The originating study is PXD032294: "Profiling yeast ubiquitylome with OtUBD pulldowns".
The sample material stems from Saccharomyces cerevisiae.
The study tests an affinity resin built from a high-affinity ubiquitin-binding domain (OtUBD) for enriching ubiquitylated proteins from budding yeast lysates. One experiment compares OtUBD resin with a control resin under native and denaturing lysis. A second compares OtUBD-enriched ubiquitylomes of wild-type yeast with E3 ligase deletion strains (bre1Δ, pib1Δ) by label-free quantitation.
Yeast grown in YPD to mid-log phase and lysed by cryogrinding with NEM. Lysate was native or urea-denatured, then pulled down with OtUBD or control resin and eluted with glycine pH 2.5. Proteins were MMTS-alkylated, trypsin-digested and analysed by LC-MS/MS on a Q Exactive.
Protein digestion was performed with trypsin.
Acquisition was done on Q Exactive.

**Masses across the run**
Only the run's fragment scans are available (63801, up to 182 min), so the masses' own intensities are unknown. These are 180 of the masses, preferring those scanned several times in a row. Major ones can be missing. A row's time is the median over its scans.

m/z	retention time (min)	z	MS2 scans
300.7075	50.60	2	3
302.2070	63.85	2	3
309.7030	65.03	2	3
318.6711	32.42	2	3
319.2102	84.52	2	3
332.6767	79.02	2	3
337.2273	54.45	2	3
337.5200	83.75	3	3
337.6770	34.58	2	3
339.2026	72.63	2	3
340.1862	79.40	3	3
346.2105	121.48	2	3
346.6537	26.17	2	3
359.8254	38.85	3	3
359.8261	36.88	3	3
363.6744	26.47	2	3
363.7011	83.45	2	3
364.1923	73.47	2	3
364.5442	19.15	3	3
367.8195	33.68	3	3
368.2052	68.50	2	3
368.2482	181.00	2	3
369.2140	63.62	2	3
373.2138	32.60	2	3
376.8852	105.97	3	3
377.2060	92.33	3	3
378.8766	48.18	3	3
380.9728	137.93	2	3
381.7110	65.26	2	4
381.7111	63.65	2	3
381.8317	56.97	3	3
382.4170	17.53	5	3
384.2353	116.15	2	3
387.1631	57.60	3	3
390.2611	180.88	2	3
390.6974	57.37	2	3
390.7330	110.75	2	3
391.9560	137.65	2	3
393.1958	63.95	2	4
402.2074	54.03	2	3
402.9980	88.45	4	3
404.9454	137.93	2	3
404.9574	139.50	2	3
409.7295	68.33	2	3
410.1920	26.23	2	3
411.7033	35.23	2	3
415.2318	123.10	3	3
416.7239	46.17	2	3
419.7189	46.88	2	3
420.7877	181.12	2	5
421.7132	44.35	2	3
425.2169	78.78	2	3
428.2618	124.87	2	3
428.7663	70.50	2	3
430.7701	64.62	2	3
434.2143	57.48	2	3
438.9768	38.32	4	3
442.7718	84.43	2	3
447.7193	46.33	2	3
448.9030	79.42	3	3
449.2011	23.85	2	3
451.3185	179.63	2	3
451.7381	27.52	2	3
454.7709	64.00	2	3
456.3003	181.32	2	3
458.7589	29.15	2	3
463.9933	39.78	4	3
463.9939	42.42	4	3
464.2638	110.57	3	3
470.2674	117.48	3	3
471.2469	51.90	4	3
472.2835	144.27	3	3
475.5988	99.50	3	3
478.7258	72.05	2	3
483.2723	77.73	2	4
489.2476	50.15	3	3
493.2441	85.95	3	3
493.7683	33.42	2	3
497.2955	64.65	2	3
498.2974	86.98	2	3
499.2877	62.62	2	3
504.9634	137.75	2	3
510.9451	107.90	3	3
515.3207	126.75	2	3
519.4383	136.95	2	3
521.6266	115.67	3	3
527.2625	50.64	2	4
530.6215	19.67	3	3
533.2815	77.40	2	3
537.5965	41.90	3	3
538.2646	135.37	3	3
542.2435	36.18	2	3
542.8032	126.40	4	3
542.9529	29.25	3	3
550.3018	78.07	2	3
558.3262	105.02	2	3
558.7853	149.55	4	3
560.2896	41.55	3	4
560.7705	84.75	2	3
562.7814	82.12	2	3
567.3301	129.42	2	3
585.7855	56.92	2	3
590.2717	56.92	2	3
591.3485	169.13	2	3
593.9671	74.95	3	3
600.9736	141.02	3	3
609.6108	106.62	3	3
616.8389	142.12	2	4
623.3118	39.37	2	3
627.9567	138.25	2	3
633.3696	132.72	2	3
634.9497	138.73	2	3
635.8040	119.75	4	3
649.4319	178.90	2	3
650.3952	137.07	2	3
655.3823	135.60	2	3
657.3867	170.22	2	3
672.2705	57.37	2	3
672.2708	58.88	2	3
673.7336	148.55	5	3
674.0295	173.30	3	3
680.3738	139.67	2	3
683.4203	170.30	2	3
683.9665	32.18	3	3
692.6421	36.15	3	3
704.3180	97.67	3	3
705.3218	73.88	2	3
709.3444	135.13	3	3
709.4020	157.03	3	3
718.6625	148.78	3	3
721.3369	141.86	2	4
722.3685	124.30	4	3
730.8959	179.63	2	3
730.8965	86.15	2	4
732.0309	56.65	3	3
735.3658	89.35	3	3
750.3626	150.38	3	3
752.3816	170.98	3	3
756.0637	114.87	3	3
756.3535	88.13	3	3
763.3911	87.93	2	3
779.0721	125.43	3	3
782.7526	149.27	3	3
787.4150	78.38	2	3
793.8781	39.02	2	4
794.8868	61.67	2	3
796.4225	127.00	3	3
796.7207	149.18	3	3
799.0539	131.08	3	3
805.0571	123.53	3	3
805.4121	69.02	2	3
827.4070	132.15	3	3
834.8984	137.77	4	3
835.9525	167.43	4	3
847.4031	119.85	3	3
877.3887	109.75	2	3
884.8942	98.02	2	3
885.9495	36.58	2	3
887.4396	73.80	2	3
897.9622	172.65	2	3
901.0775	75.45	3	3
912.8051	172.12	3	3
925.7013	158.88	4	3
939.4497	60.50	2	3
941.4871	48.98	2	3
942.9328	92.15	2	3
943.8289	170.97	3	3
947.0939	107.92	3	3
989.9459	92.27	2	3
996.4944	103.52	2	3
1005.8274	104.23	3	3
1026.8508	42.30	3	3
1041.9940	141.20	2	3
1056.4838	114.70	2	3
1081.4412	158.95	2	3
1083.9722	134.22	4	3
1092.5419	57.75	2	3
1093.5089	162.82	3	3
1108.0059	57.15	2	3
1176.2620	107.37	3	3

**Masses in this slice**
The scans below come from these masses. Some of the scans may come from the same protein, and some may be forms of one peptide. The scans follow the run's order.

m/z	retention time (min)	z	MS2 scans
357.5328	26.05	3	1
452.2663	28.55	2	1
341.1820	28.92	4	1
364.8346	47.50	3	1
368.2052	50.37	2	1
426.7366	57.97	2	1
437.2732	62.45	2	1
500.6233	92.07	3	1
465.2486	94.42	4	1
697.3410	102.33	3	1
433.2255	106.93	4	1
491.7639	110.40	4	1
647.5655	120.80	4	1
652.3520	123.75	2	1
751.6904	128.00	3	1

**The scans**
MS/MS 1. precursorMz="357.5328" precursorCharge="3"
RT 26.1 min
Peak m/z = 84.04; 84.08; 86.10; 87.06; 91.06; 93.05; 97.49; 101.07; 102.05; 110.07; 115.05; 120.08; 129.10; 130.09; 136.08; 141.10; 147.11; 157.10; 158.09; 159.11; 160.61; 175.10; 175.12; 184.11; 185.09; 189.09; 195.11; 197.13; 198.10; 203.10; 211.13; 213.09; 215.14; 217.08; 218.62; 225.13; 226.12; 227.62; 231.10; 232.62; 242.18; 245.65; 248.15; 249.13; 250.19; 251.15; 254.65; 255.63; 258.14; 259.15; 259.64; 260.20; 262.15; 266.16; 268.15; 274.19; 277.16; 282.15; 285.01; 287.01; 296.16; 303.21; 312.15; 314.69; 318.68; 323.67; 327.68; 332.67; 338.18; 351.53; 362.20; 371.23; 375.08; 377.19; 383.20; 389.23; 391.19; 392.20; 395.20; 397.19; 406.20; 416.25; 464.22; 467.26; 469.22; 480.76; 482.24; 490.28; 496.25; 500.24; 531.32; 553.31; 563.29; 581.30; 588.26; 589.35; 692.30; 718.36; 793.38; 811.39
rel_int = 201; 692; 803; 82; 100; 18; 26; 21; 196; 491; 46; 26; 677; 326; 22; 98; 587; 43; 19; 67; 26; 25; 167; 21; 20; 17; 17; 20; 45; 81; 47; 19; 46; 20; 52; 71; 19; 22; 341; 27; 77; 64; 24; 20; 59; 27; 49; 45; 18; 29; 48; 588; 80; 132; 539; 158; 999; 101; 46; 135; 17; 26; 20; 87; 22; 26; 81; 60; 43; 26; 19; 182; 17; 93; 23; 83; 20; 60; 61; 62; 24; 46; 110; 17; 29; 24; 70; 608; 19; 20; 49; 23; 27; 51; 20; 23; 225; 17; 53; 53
Proposed sequence: HKESVTEIK - high, 99%
What each peak is: 86.10: imm. L/I, 84.08: imm. K-NH3, 129.10: y1-H2O, 490.28: y4, 260.20: y2, 147.11: y1, 110.07: imm. H, 231.10: int TE, 130.09: y1-NH3, 84.04: imm. E-H2O, 102.05: imm. E, 371.23: y3-H2O, 266.16: b2, 464.22: b4-H2O, 282.15: b5-H2O++, 377.19: b3-H2O, 389.23: y3, 203.10: int TE-CO, 242.18: y2-H2O, 482.24: b4, 245.65: y4++, 397.19: b7-H2O++, 395.20: b3, 332.67: b6-H2O++, 811.39: b7, 793.38: b7-H2O, 581.30: b5, 198.10: b3++, 232.62: b4-H2O++, 563.29: b5-H2O, 351.53: precursor-H2O+++, 406.20: b7++, 248.15: b2-H2O, 553.31: a5, 589.35: y5, 249.13: b2-NH3, 217.08: int ES, 213.09: int TE-H2O, 258.14: int KE, 467.26: y8++, 189.09: int ES-CO

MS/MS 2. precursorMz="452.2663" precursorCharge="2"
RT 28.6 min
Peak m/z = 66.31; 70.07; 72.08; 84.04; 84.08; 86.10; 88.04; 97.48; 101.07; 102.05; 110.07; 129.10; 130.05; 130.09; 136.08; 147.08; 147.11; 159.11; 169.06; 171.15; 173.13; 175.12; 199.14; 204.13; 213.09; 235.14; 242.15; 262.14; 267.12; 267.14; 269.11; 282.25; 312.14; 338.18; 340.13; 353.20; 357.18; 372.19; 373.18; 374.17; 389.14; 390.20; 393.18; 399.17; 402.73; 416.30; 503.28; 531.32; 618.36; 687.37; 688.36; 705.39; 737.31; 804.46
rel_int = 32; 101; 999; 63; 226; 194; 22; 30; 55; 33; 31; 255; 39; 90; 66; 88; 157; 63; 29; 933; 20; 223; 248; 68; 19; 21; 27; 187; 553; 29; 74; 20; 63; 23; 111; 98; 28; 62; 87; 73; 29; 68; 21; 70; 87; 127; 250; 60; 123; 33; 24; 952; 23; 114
Proposed sequence: VVSSDLKR - high, 99%
What each peak is: 72.08: imm. V, 705.39: y6, 171.15: a2, 199.14: b2, 84.08: imm. K-NH3, 175.12: y1, 86.10: imm. L/I, 416.30: y3, 618.36: y5, 804.46: y7, 353.20: y6++, 402.73: y7++, 531.32: y4, 687.37: y6-H2O, 688.36: y6-NH3, 88.04: imm. D

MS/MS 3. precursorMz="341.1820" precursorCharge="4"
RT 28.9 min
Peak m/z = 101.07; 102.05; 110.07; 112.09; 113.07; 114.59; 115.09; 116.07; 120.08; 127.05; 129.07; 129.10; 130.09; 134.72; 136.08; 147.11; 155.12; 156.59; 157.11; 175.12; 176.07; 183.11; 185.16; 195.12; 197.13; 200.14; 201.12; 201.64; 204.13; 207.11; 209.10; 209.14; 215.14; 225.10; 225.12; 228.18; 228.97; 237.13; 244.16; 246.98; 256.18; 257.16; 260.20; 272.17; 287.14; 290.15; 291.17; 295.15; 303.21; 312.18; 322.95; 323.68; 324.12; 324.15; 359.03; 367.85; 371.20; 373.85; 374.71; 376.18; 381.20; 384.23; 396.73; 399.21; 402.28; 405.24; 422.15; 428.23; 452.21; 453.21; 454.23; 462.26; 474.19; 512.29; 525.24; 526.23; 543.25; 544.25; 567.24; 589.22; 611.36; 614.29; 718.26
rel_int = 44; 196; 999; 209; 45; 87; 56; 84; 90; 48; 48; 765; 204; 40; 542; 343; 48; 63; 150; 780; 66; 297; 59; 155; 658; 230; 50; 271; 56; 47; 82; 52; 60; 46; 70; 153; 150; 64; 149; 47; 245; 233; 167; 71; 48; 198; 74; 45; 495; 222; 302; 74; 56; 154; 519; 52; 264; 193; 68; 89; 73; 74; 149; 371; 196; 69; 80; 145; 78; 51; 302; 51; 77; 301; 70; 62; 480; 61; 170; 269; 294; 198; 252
Proposed sequence: RVN(+0.98)GDAHVISHR - fairly high, 95%
What each peak is: 110.07: imm. H, 175.12: y1, 543.25: b5, 399.21: y3, 512.29: y4, 611.36: y5, 371.20: b3, 256.18: b2, 312.18: y2, 112.09: imm. R-NH3, 614.29: b6, 228.18: a2, 157.11: y1-H2O, 428.23: b4, 120.08: b2-NH3++, 376.18: b7++, 381.20: y3-H2O, 525.24: b5-H2O, 374.71: y6++, 156.59: y2++, 526.23: b5-NH3, 295.15: y2-NH3

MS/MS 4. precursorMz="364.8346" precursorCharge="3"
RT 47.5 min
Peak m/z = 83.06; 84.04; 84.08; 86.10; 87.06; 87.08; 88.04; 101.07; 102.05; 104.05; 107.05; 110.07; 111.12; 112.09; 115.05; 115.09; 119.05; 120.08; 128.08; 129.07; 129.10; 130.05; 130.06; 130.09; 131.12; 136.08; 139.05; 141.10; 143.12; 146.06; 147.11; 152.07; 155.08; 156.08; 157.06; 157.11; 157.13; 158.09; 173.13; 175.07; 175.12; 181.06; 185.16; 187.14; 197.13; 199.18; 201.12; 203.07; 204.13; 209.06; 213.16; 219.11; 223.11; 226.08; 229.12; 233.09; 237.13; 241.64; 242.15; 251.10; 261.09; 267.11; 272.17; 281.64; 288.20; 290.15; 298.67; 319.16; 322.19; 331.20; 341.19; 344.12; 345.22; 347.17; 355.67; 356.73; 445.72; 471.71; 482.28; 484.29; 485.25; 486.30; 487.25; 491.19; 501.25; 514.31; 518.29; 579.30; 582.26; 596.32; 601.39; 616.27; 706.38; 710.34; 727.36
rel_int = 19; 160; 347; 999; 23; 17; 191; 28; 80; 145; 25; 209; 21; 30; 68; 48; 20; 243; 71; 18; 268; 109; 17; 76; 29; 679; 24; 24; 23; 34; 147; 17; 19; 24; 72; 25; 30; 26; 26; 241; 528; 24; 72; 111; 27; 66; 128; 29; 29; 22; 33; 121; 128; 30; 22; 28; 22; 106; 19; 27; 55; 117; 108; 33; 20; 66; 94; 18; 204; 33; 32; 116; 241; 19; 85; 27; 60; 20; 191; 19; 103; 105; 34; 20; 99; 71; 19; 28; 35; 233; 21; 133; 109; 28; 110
Proposed sequence: DSYMNHGLR - high, 99%
What each peak is: 86.10: imm. L/I, 136.08: imm. Y, 175.12: y1, 345.22: y3, 175.07: a2, 596.32: y5, 110.07: imm. H, 482.28: y4, 88.04: a1, 104.05: imm. M, 223.11: int SY-CO, 727.36: y6, 241.64: y4++, 298.67: y5++, 355.67: y6-NH3++, 290.15: y5-NH3++, 445.72: y7++, 112.09: imm. R-NH3, 203.07: b2, 579.30: y5-NH3, 233.09: int SY-H2O, 710.34: y6-NH3, 251.10: int SY, 158.09: y1-NH3, 157.11: y1-H2O, 87.06: imm. N, 288.20: y2

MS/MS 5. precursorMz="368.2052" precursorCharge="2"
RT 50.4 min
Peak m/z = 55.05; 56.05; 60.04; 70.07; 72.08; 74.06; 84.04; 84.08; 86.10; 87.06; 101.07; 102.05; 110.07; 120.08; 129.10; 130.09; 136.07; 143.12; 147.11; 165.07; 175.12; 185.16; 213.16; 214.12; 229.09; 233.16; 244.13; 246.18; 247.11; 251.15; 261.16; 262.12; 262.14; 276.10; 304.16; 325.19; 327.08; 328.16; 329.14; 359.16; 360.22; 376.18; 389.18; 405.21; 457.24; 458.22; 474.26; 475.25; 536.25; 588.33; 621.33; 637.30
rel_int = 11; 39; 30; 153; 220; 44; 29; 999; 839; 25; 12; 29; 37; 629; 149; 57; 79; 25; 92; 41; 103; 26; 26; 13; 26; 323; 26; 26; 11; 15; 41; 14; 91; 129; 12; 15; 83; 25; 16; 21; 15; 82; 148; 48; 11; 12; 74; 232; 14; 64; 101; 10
Proposed sequence: FIDGVGK - fairly high, 95%
What each peak is: 84.08: imm. K-NH3, 86.10: imm. L/I, 120.08: imm. F, 233.16: a2, 475.25: y5, 72.08: imm. V, 129.10: y1-H2O, 147.11: y1, 376.18: b3, 588.33: y6, 130.09: y1-NH3, 261.16: b2, 329.14: int DGVG, 360.22: y4, 214.12: int GVG, 458.22: y5-NH3, 457.24: y5-H2O

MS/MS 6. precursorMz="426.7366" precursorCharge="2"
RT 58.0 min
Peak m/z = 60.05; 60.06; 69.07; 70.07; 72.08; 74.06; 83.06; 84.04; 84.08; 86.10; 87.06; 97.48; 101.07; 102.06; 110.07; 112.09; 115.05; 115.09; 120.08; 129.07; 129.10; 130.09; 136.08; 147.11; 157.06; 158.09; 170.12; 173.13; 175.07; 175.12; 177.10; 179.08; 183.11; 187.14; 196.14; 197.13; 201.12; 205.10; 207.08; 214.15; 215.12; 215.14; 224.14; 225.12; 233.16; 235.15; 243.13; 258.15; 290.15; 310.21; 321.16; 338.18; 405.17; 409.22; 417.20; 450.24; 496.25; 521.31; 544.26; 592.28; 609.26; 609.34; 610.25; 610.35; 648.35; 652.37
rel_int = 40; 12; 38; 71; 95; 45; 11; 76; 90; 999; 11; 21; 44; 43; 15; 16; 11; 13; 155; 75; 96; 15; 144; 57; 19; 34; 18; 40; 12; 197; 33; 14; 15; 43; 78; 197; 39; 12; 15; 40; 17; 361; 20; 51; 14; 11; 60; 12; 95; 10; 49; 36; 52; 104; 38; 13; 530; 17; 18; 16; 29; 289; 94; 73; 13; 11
Proposed sequence: no confident match

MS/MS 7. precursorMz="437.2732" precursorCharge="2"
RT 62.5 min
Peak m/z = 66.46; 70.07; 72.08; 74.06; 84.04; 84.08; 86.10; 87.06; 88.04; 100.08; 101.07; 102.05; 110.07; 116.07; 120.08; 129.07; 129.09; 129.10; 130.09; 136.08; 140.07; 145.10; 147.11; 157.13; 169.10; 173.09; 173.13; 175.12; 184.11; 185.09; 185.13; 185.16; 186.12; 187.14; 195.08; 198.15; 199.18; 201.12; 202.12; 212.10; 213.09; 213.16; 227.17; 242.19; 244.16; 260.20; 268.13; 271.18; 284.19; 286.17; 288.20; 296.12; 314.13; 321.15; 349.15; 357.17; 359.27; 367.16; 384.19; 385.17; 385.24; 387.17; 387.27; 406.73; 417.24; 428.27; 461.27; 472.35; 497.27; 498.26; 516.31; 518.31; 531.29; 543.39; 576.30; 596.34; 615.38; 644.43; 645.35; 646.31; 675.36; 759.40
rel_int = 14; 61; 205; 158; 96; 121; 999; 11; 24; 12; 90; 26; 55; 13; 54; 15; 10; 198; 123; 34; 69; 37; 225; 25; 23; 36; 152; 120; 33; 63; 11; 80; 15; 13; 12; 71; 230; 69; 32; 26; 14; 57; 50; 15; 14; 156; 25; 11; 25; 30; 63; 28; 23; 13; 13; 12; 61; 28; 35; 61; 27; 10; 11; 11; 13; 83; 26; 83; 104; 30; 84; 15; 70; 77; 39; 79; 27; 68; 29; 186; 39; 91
Proposed sequence: QTTALVLK - high, 99%
What each peak is: 86.10: imm. L/I, 147.11: y1, 72.08: imm. V, 129.10: y1-H2O, 74.06: imm. T, 260.20: y2, 130.09: y1-NH3, 84.08: imm. K-NH3, 497.27: b5-H2O, 84.04: imm. Q-NH3, 101.07: a1, 428.27: precursor-H2O++, 472.35: y4, 185.16: int LV-CO, 596.34: b6-H2O, 543.39: y5, 644.43: y6, 385.17: b4-NH3, 359.27: y3, 213.16: int LV, 145.10: int TA-CO, 173.09: int TA, 384.19: b4-H2O, 202.12: a2, 286.17: int TAL, 385.24: int TALV, 212.10: b2-H2O, 284.19: int ALV, 157.13: int AL-CO, 314.13: b3-NH3, 242.19: y2-H2O, 213.09: b2-NH3, 185.13: int AL

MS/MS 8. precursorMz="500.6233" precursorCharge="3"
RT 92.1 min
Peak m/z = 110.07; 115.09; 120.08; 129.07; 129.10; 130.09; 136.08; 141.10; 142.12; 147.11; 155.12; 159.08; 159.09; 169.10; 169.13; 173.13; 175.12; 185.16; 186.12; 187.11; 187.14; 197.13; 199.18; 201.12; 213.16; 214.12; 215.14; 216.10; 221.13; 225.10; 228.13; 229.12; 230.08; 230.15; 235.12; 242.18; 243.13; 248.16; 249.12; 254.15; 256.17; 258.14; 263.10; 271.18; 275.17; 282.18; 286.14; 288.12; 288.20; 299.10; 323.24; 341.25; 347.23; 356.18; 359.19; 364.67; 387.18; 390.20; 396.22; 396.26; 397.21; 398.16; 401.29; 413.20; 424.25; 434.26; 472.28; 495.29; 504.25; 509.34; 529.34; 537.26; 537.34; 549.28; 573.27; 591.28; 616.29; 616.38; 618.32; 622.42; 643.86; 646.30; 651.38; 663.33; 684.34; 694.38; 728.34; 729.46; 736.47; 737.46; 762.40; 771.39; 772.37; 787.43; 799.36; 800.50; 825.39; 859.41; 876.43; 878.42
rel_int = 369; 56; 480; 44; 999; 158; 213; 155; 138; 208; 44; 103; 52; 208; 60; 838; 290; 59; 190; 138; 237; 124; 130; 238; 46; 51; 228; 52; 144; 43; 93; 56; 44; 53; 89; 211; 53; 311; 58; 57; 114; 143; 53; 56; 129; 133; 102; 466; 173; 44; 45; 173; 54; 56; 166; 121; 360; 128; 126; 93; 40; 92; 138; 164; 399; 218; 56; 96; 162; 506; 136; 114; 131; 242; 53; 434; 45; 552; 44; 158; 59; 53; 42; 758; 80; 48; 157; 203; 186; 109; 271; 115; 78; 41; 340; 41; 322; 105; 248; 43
Proposed sequence: IKNEQSALSQIIR - fairly high, 90%
What each peak is: 616.38: y5, 175.12: y1, 242.18: b2, 729.46: y6, 288.20: y2, 401.29: y3, 529.34: y4, 771.39: b7, 271.18: y2-NH3, 800.50: y7

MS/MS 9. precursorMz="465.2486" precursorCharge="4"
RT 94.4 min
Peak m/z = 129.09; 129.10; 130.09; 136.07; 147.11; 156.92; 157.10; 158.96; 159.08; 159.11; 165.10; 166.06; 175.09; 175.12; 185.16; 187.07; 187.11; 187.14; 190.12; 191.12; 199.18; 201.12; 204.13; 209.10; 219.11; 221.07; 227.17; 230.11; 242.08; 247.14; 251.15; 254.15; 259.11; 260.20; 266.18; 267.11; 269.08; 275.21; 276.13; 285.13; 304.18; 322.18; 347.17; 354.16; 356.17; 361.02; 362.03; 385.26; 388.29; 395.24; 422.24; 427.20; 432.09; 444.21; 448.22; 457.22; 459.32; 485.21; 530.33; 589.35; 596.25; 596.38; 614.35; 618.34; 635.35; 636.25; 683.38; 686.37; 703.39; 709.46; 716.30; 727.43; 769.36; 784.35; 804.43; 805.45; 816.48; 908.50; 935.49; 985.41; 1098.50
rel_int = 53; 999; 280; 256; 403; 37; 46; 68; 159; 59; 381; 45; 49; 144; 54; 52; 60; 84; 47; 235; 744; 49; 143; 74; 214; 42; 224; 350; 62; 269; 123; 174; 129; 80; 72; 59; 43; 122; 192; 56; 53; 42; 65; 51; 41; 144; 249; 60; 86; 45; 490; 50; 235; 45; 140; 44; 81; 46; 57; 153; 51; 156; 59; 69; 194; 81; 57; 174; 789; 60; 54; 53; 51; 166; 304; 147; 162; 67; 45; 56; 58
Proposed sequence: FQAFHEFQNLHALKK - fairly high, 90%
What each peak is: 129.10: y1-H2O, 147.11: y1, 130.09: y1-NH3, 276.13: b2, 596.38: y5, 259.11: b2-NH3, 275.21: y2, 388.29: y3, 459.32: y4, 347.17: b3, 709.46: y6, 614.35: y10++

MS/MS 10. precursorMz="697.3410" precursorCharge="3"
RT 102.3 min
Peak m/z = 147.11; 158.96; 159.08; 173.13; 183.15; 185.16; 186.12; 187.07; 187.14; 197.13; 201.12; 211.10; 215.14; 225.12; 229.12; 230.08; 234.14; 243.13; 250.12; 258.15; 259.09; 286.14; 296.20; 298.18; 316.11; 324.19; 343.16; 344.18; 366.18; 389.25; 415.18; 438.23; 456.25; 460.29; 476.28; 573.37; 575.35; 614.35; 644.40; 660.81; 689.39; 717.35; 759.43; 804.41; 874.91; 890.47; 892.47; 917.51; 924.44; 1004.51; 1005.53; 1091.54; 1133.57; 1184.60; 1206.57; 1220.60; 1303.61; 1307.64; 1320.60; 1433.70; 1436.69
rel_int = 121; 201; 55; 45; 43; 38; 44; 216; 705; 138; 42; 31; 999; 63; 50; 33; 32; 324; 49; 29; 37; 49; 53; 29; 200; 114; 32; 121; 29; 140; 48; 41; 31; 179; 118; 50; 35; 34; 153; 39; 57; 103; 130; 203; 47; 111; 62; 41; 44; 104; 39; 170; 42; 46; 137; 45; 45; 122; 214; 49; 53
Proposed sequence: ELVGEELNDSNMDALAGGKK - high, 99%
What each peak is: 215.14: a2, 243.13: b2, 187.07: int GE, 1320.60: y13, 316.11: int GEE, 460.29: y5, 1091.54: y11, 644.40: y7, 389.25: y4, 1206.57: y12, 759.43: y8, 147.11: y1, 324.19: b3-H2O, 890.47: y9, 1004.51: y10, 717.35: y14++, 225.12: b2-H2O, 159.08: int GE-CO, 573.37: y6, 286.14: int VGE, 1433.70: y14, 415.18: int VGEE, 874.91: y17++, 924.44: y18++, 186.12: int GK, 660.81: y13++, 259.09: int EE, 230.08: int ND, 343.16: int LND

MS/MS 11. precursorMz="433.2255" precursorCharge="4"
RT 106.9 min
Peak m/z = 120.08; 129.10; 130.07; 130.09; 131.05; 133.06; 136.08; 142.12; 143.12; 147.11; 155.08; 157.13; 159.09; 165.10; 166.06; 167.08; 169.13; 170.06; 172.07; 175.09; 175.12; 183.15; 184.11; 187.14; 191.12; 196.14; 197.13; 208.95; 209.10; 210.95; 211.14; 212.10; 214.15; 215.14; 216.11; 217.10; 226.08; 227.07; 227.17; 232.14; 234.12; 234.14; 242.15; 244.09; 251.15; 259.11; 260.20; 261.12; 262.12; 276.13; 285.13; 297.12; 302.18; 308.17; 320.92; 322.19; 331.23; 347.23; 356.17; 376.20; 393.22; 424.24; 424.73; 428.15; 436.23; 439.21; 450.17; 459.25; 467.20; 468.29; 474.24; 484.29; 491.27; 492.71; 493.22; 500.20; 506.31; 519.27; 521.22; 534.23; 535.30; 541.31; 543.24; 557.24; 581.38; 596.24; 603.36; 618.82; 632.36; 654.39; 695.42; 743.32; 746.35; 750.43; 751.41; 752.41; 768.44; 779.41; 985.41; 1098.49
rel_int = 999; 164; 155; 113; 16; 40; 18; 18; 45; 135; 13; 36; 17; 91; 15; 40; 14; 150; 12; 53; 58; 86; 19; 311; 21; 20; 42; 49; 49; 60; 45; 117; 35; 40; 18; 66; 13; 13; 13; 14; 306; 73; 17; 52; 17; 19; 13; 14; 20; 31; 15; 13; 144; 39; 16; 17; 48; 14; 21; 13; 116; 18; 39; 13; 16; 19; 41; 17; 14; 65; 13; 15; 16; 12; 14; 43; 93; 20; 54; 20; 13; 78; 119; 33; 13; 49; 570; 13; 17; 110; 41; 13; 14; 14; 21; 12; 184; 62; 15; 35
Compared with scan 9, this peptide measures about 128.09 Da lighter. Recurring here: scan 9's b2 and y1. Shifted by that mass: that scan's y3 to 260.20 (y2 here), y4 to 331.23 (y3 here), y5 to 468.29 (y4 here), y6 to 581.38 (y5 here).
Proposed sequence: FQAFHEFQNLHALK - high, 99%
What each peak is: 120.08: imm. F, 129.10: y1-H2O, 147.11: y1, 130.09: y1-NH3, 468.29: y4, 331.23: y3, 695.42: y6, 276.13: b2, 356.17: int AFH, 259.11: b2-NH3, 322.19: int LHA, 436.23: int NLHA, 618.82: y10++, 743.32: b6-NH3, 260.20: y2, 581.38: y5
Likely interfering peptide: NFPIFAR, charge 2, m/z 432.74; its peaks: 175.12: y1, 262.12: b2, 393.22: y3, 506.31: y4, 603.36: y5, 750.43: y6

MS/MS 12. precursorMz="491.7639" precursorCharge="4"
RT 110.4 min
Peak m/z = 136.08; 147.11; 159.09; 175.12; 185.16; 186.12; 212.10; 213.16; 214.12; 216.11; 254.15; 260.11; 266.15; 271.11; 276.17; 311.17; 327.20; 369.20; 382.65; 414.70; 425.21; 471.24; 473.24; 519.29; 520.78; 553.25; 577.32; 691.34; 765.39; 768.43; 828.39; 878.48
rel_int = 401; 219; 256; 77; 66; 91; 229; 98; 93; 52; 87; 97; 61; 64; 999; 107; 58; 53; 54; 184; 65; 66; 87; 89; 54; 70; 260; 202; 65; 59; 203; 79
Proposed sequence: WTPNVNVLVLHGDKDTR - high, 99%
What each peak is: 276.17: y2, 577.32: y10++, 159.09: imm. W, 212.10: int PN, 828.39: y7, 691.34: y6, 414.70: y7++, 311.17: int PNV, 213.16: int VL, 214.12: int NV, 186.12: int NV-CO, 519.29: y4, 175.12: y1, 185.16: int VL-CO, 471.24: y8++, 425.21: int PNVN, 327.20: int NVL, 520.78: y9++

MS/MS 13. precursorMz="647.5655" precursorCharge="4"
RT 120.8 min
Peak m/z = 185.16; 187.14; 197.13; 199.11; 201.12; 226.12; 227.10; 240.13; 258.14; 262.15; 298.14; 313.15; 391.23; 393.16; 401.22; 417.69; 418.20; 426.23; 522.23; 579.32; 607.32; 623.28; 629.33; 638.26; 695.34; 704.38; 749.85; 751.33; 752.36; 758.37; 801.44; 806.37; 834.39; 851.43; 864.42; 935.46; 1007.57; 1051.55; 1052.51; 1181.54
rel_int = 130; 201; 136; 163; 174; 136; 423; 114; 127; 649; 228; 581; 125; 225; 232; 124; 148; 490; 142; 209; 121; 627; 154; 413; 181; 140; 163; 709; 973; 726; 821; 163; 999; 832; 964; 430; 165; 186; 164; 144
Proposed sequence: KPEAFSDEMRPVQHALQTMESR - fairly high, 90%
What each peak is: 864.42: y7, 758.37: b13++, 751.33: y6, 262.15: y2, 623.28: y5, 426.23: b4, 935.46: y8, 298.14: int PEA, 749.85: b13-NH3++, 1181.54: y20++, 522.23: y4

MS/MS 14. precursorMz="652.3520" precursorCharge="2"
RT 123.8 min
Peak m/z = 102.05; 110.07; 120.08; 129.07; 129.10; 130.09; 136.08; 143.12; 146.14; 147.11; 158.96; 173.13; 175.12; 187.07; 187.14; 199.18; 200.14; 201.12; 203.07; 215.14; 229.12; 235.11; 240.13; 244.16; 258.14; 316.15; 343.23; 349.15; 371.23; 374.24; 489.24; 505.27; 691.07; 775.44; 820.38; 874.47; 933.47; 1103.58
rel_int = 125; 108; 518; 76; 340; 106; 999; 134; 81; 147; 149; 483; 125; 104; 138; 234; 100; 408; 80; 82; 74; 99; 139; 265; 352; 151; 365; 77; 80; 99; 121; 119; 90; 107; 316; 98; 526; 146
Proposed sequence: LSGILADEMGLGK - high, 99%
What each peak is: 933.47: y9, 173.13: a2, 201.12: b2, 343.23: a4, 258.14: b3, 129.10: y1-H2O, 820.38: y8, 147.11: y1, 1103.58: y11, 240.13: b3-H2O, 102.05: imm. E, 505.27: y5, 130.09: y1-NH3, 374.24: y4, 371.23: b4

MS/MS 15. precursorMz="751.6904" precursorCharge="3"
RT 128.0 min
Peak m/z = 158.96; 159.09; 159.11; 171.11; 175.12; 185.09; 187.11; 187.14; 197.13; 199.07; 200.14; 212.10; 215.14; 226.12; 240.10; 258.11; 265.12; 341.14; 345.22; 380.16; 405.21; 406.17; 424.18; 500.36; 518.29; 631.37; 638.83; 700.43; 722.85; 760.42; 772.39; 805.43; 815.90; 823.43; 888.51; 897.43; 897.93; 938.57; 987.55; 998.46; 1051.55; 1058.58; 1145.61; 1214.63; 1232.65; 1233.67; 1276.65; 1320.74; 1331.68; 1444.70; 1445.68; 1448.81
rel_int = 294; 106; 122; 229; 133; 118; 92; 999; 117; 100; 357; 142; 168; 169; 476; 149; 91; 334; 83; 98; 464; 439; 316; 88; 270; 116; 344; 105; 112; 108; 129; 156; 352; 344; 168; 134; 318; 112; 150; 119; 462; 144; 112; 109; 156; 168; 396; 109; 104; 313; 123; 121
Proposed sequence: EQTTYSVDDYYKEIIGGGSK - high, 99%
What each peak is: 240.10: b2-H2O, 405.21: y5, 815.90: y15++, 341.14: b3-H2O, 1444.70: y13, 518.29: y6, 888.51: y9, 258.11: b2, 897.43: y16++, 772.39: y14++, 998.46: y18++, 631.37: y7, 722.85: y13++, 1214.63: y11, 760.42: y8

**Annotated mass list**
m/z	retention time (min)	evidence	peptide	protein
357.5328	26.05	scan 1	HKESVTEIK	CHO2
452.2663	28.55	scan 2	VVSSDLKR	YOR283W
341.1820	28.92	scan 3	RVN(+0.98)GDAHVISHR	CHO2
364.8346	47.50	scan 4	DSYMNHGLR	CHO2
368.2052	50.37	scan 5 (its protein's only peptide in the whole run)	FIDGVGK	TUS1 (rests on one peptide)
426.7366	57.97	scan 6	unlabelled	-
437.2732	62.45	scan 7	QTTALVLK	YOR283W
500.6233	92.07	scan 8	IKNEQSALSQIIR	ISW2
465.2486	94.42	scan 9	FQAFHEFQNLHALKK	GSY2
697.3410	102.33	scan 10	ELVGEELNDSNMDALAGGKK	GSY2
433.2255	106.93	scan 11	FQAFHEFQNLHALK	GSY2
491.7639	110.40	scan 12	WTPNVNVLVLHGDKDTR	ISW2
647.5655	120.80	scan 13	KPEAFSDEMRPVQHALQTMESR	GSY2
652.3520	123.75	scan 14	LSGILADEMGLGK	ISW2
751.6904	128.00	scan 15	EQTTYSVDDYYKEIIGGGSK	ISW2

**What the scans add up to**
- Scans 1, 3 and 4: 3 peptides of Phosphatidylethanolamine N-methyltransferase (CHO2, P05374). These scans cover residues 720-737 and 846-857 of its 869 residues.
- Scans 2 and 7: 2 peptides of Broad-specificity phosphatase YOR283W (YOR283W, Q12040). These scans cover residues 68-75 and 78-85 of its 230 residues.
- Scans 8, 12, 14 and 15: 4 peptides of ISWI chromatin-remodeling complex ATPase ISW2 (ISW2, Q08773). These scans cover residues 203-215, 255-271, 317-329 and 749-768 of its 1120 residues.
- Scans 9, 10, 11 and 13: 4 peptides of Glycogen [starch] synthase isoform 2 (GSY2, P27472). These scans cover residues 65-86, 276-290 and 624-643 of its 705 residues.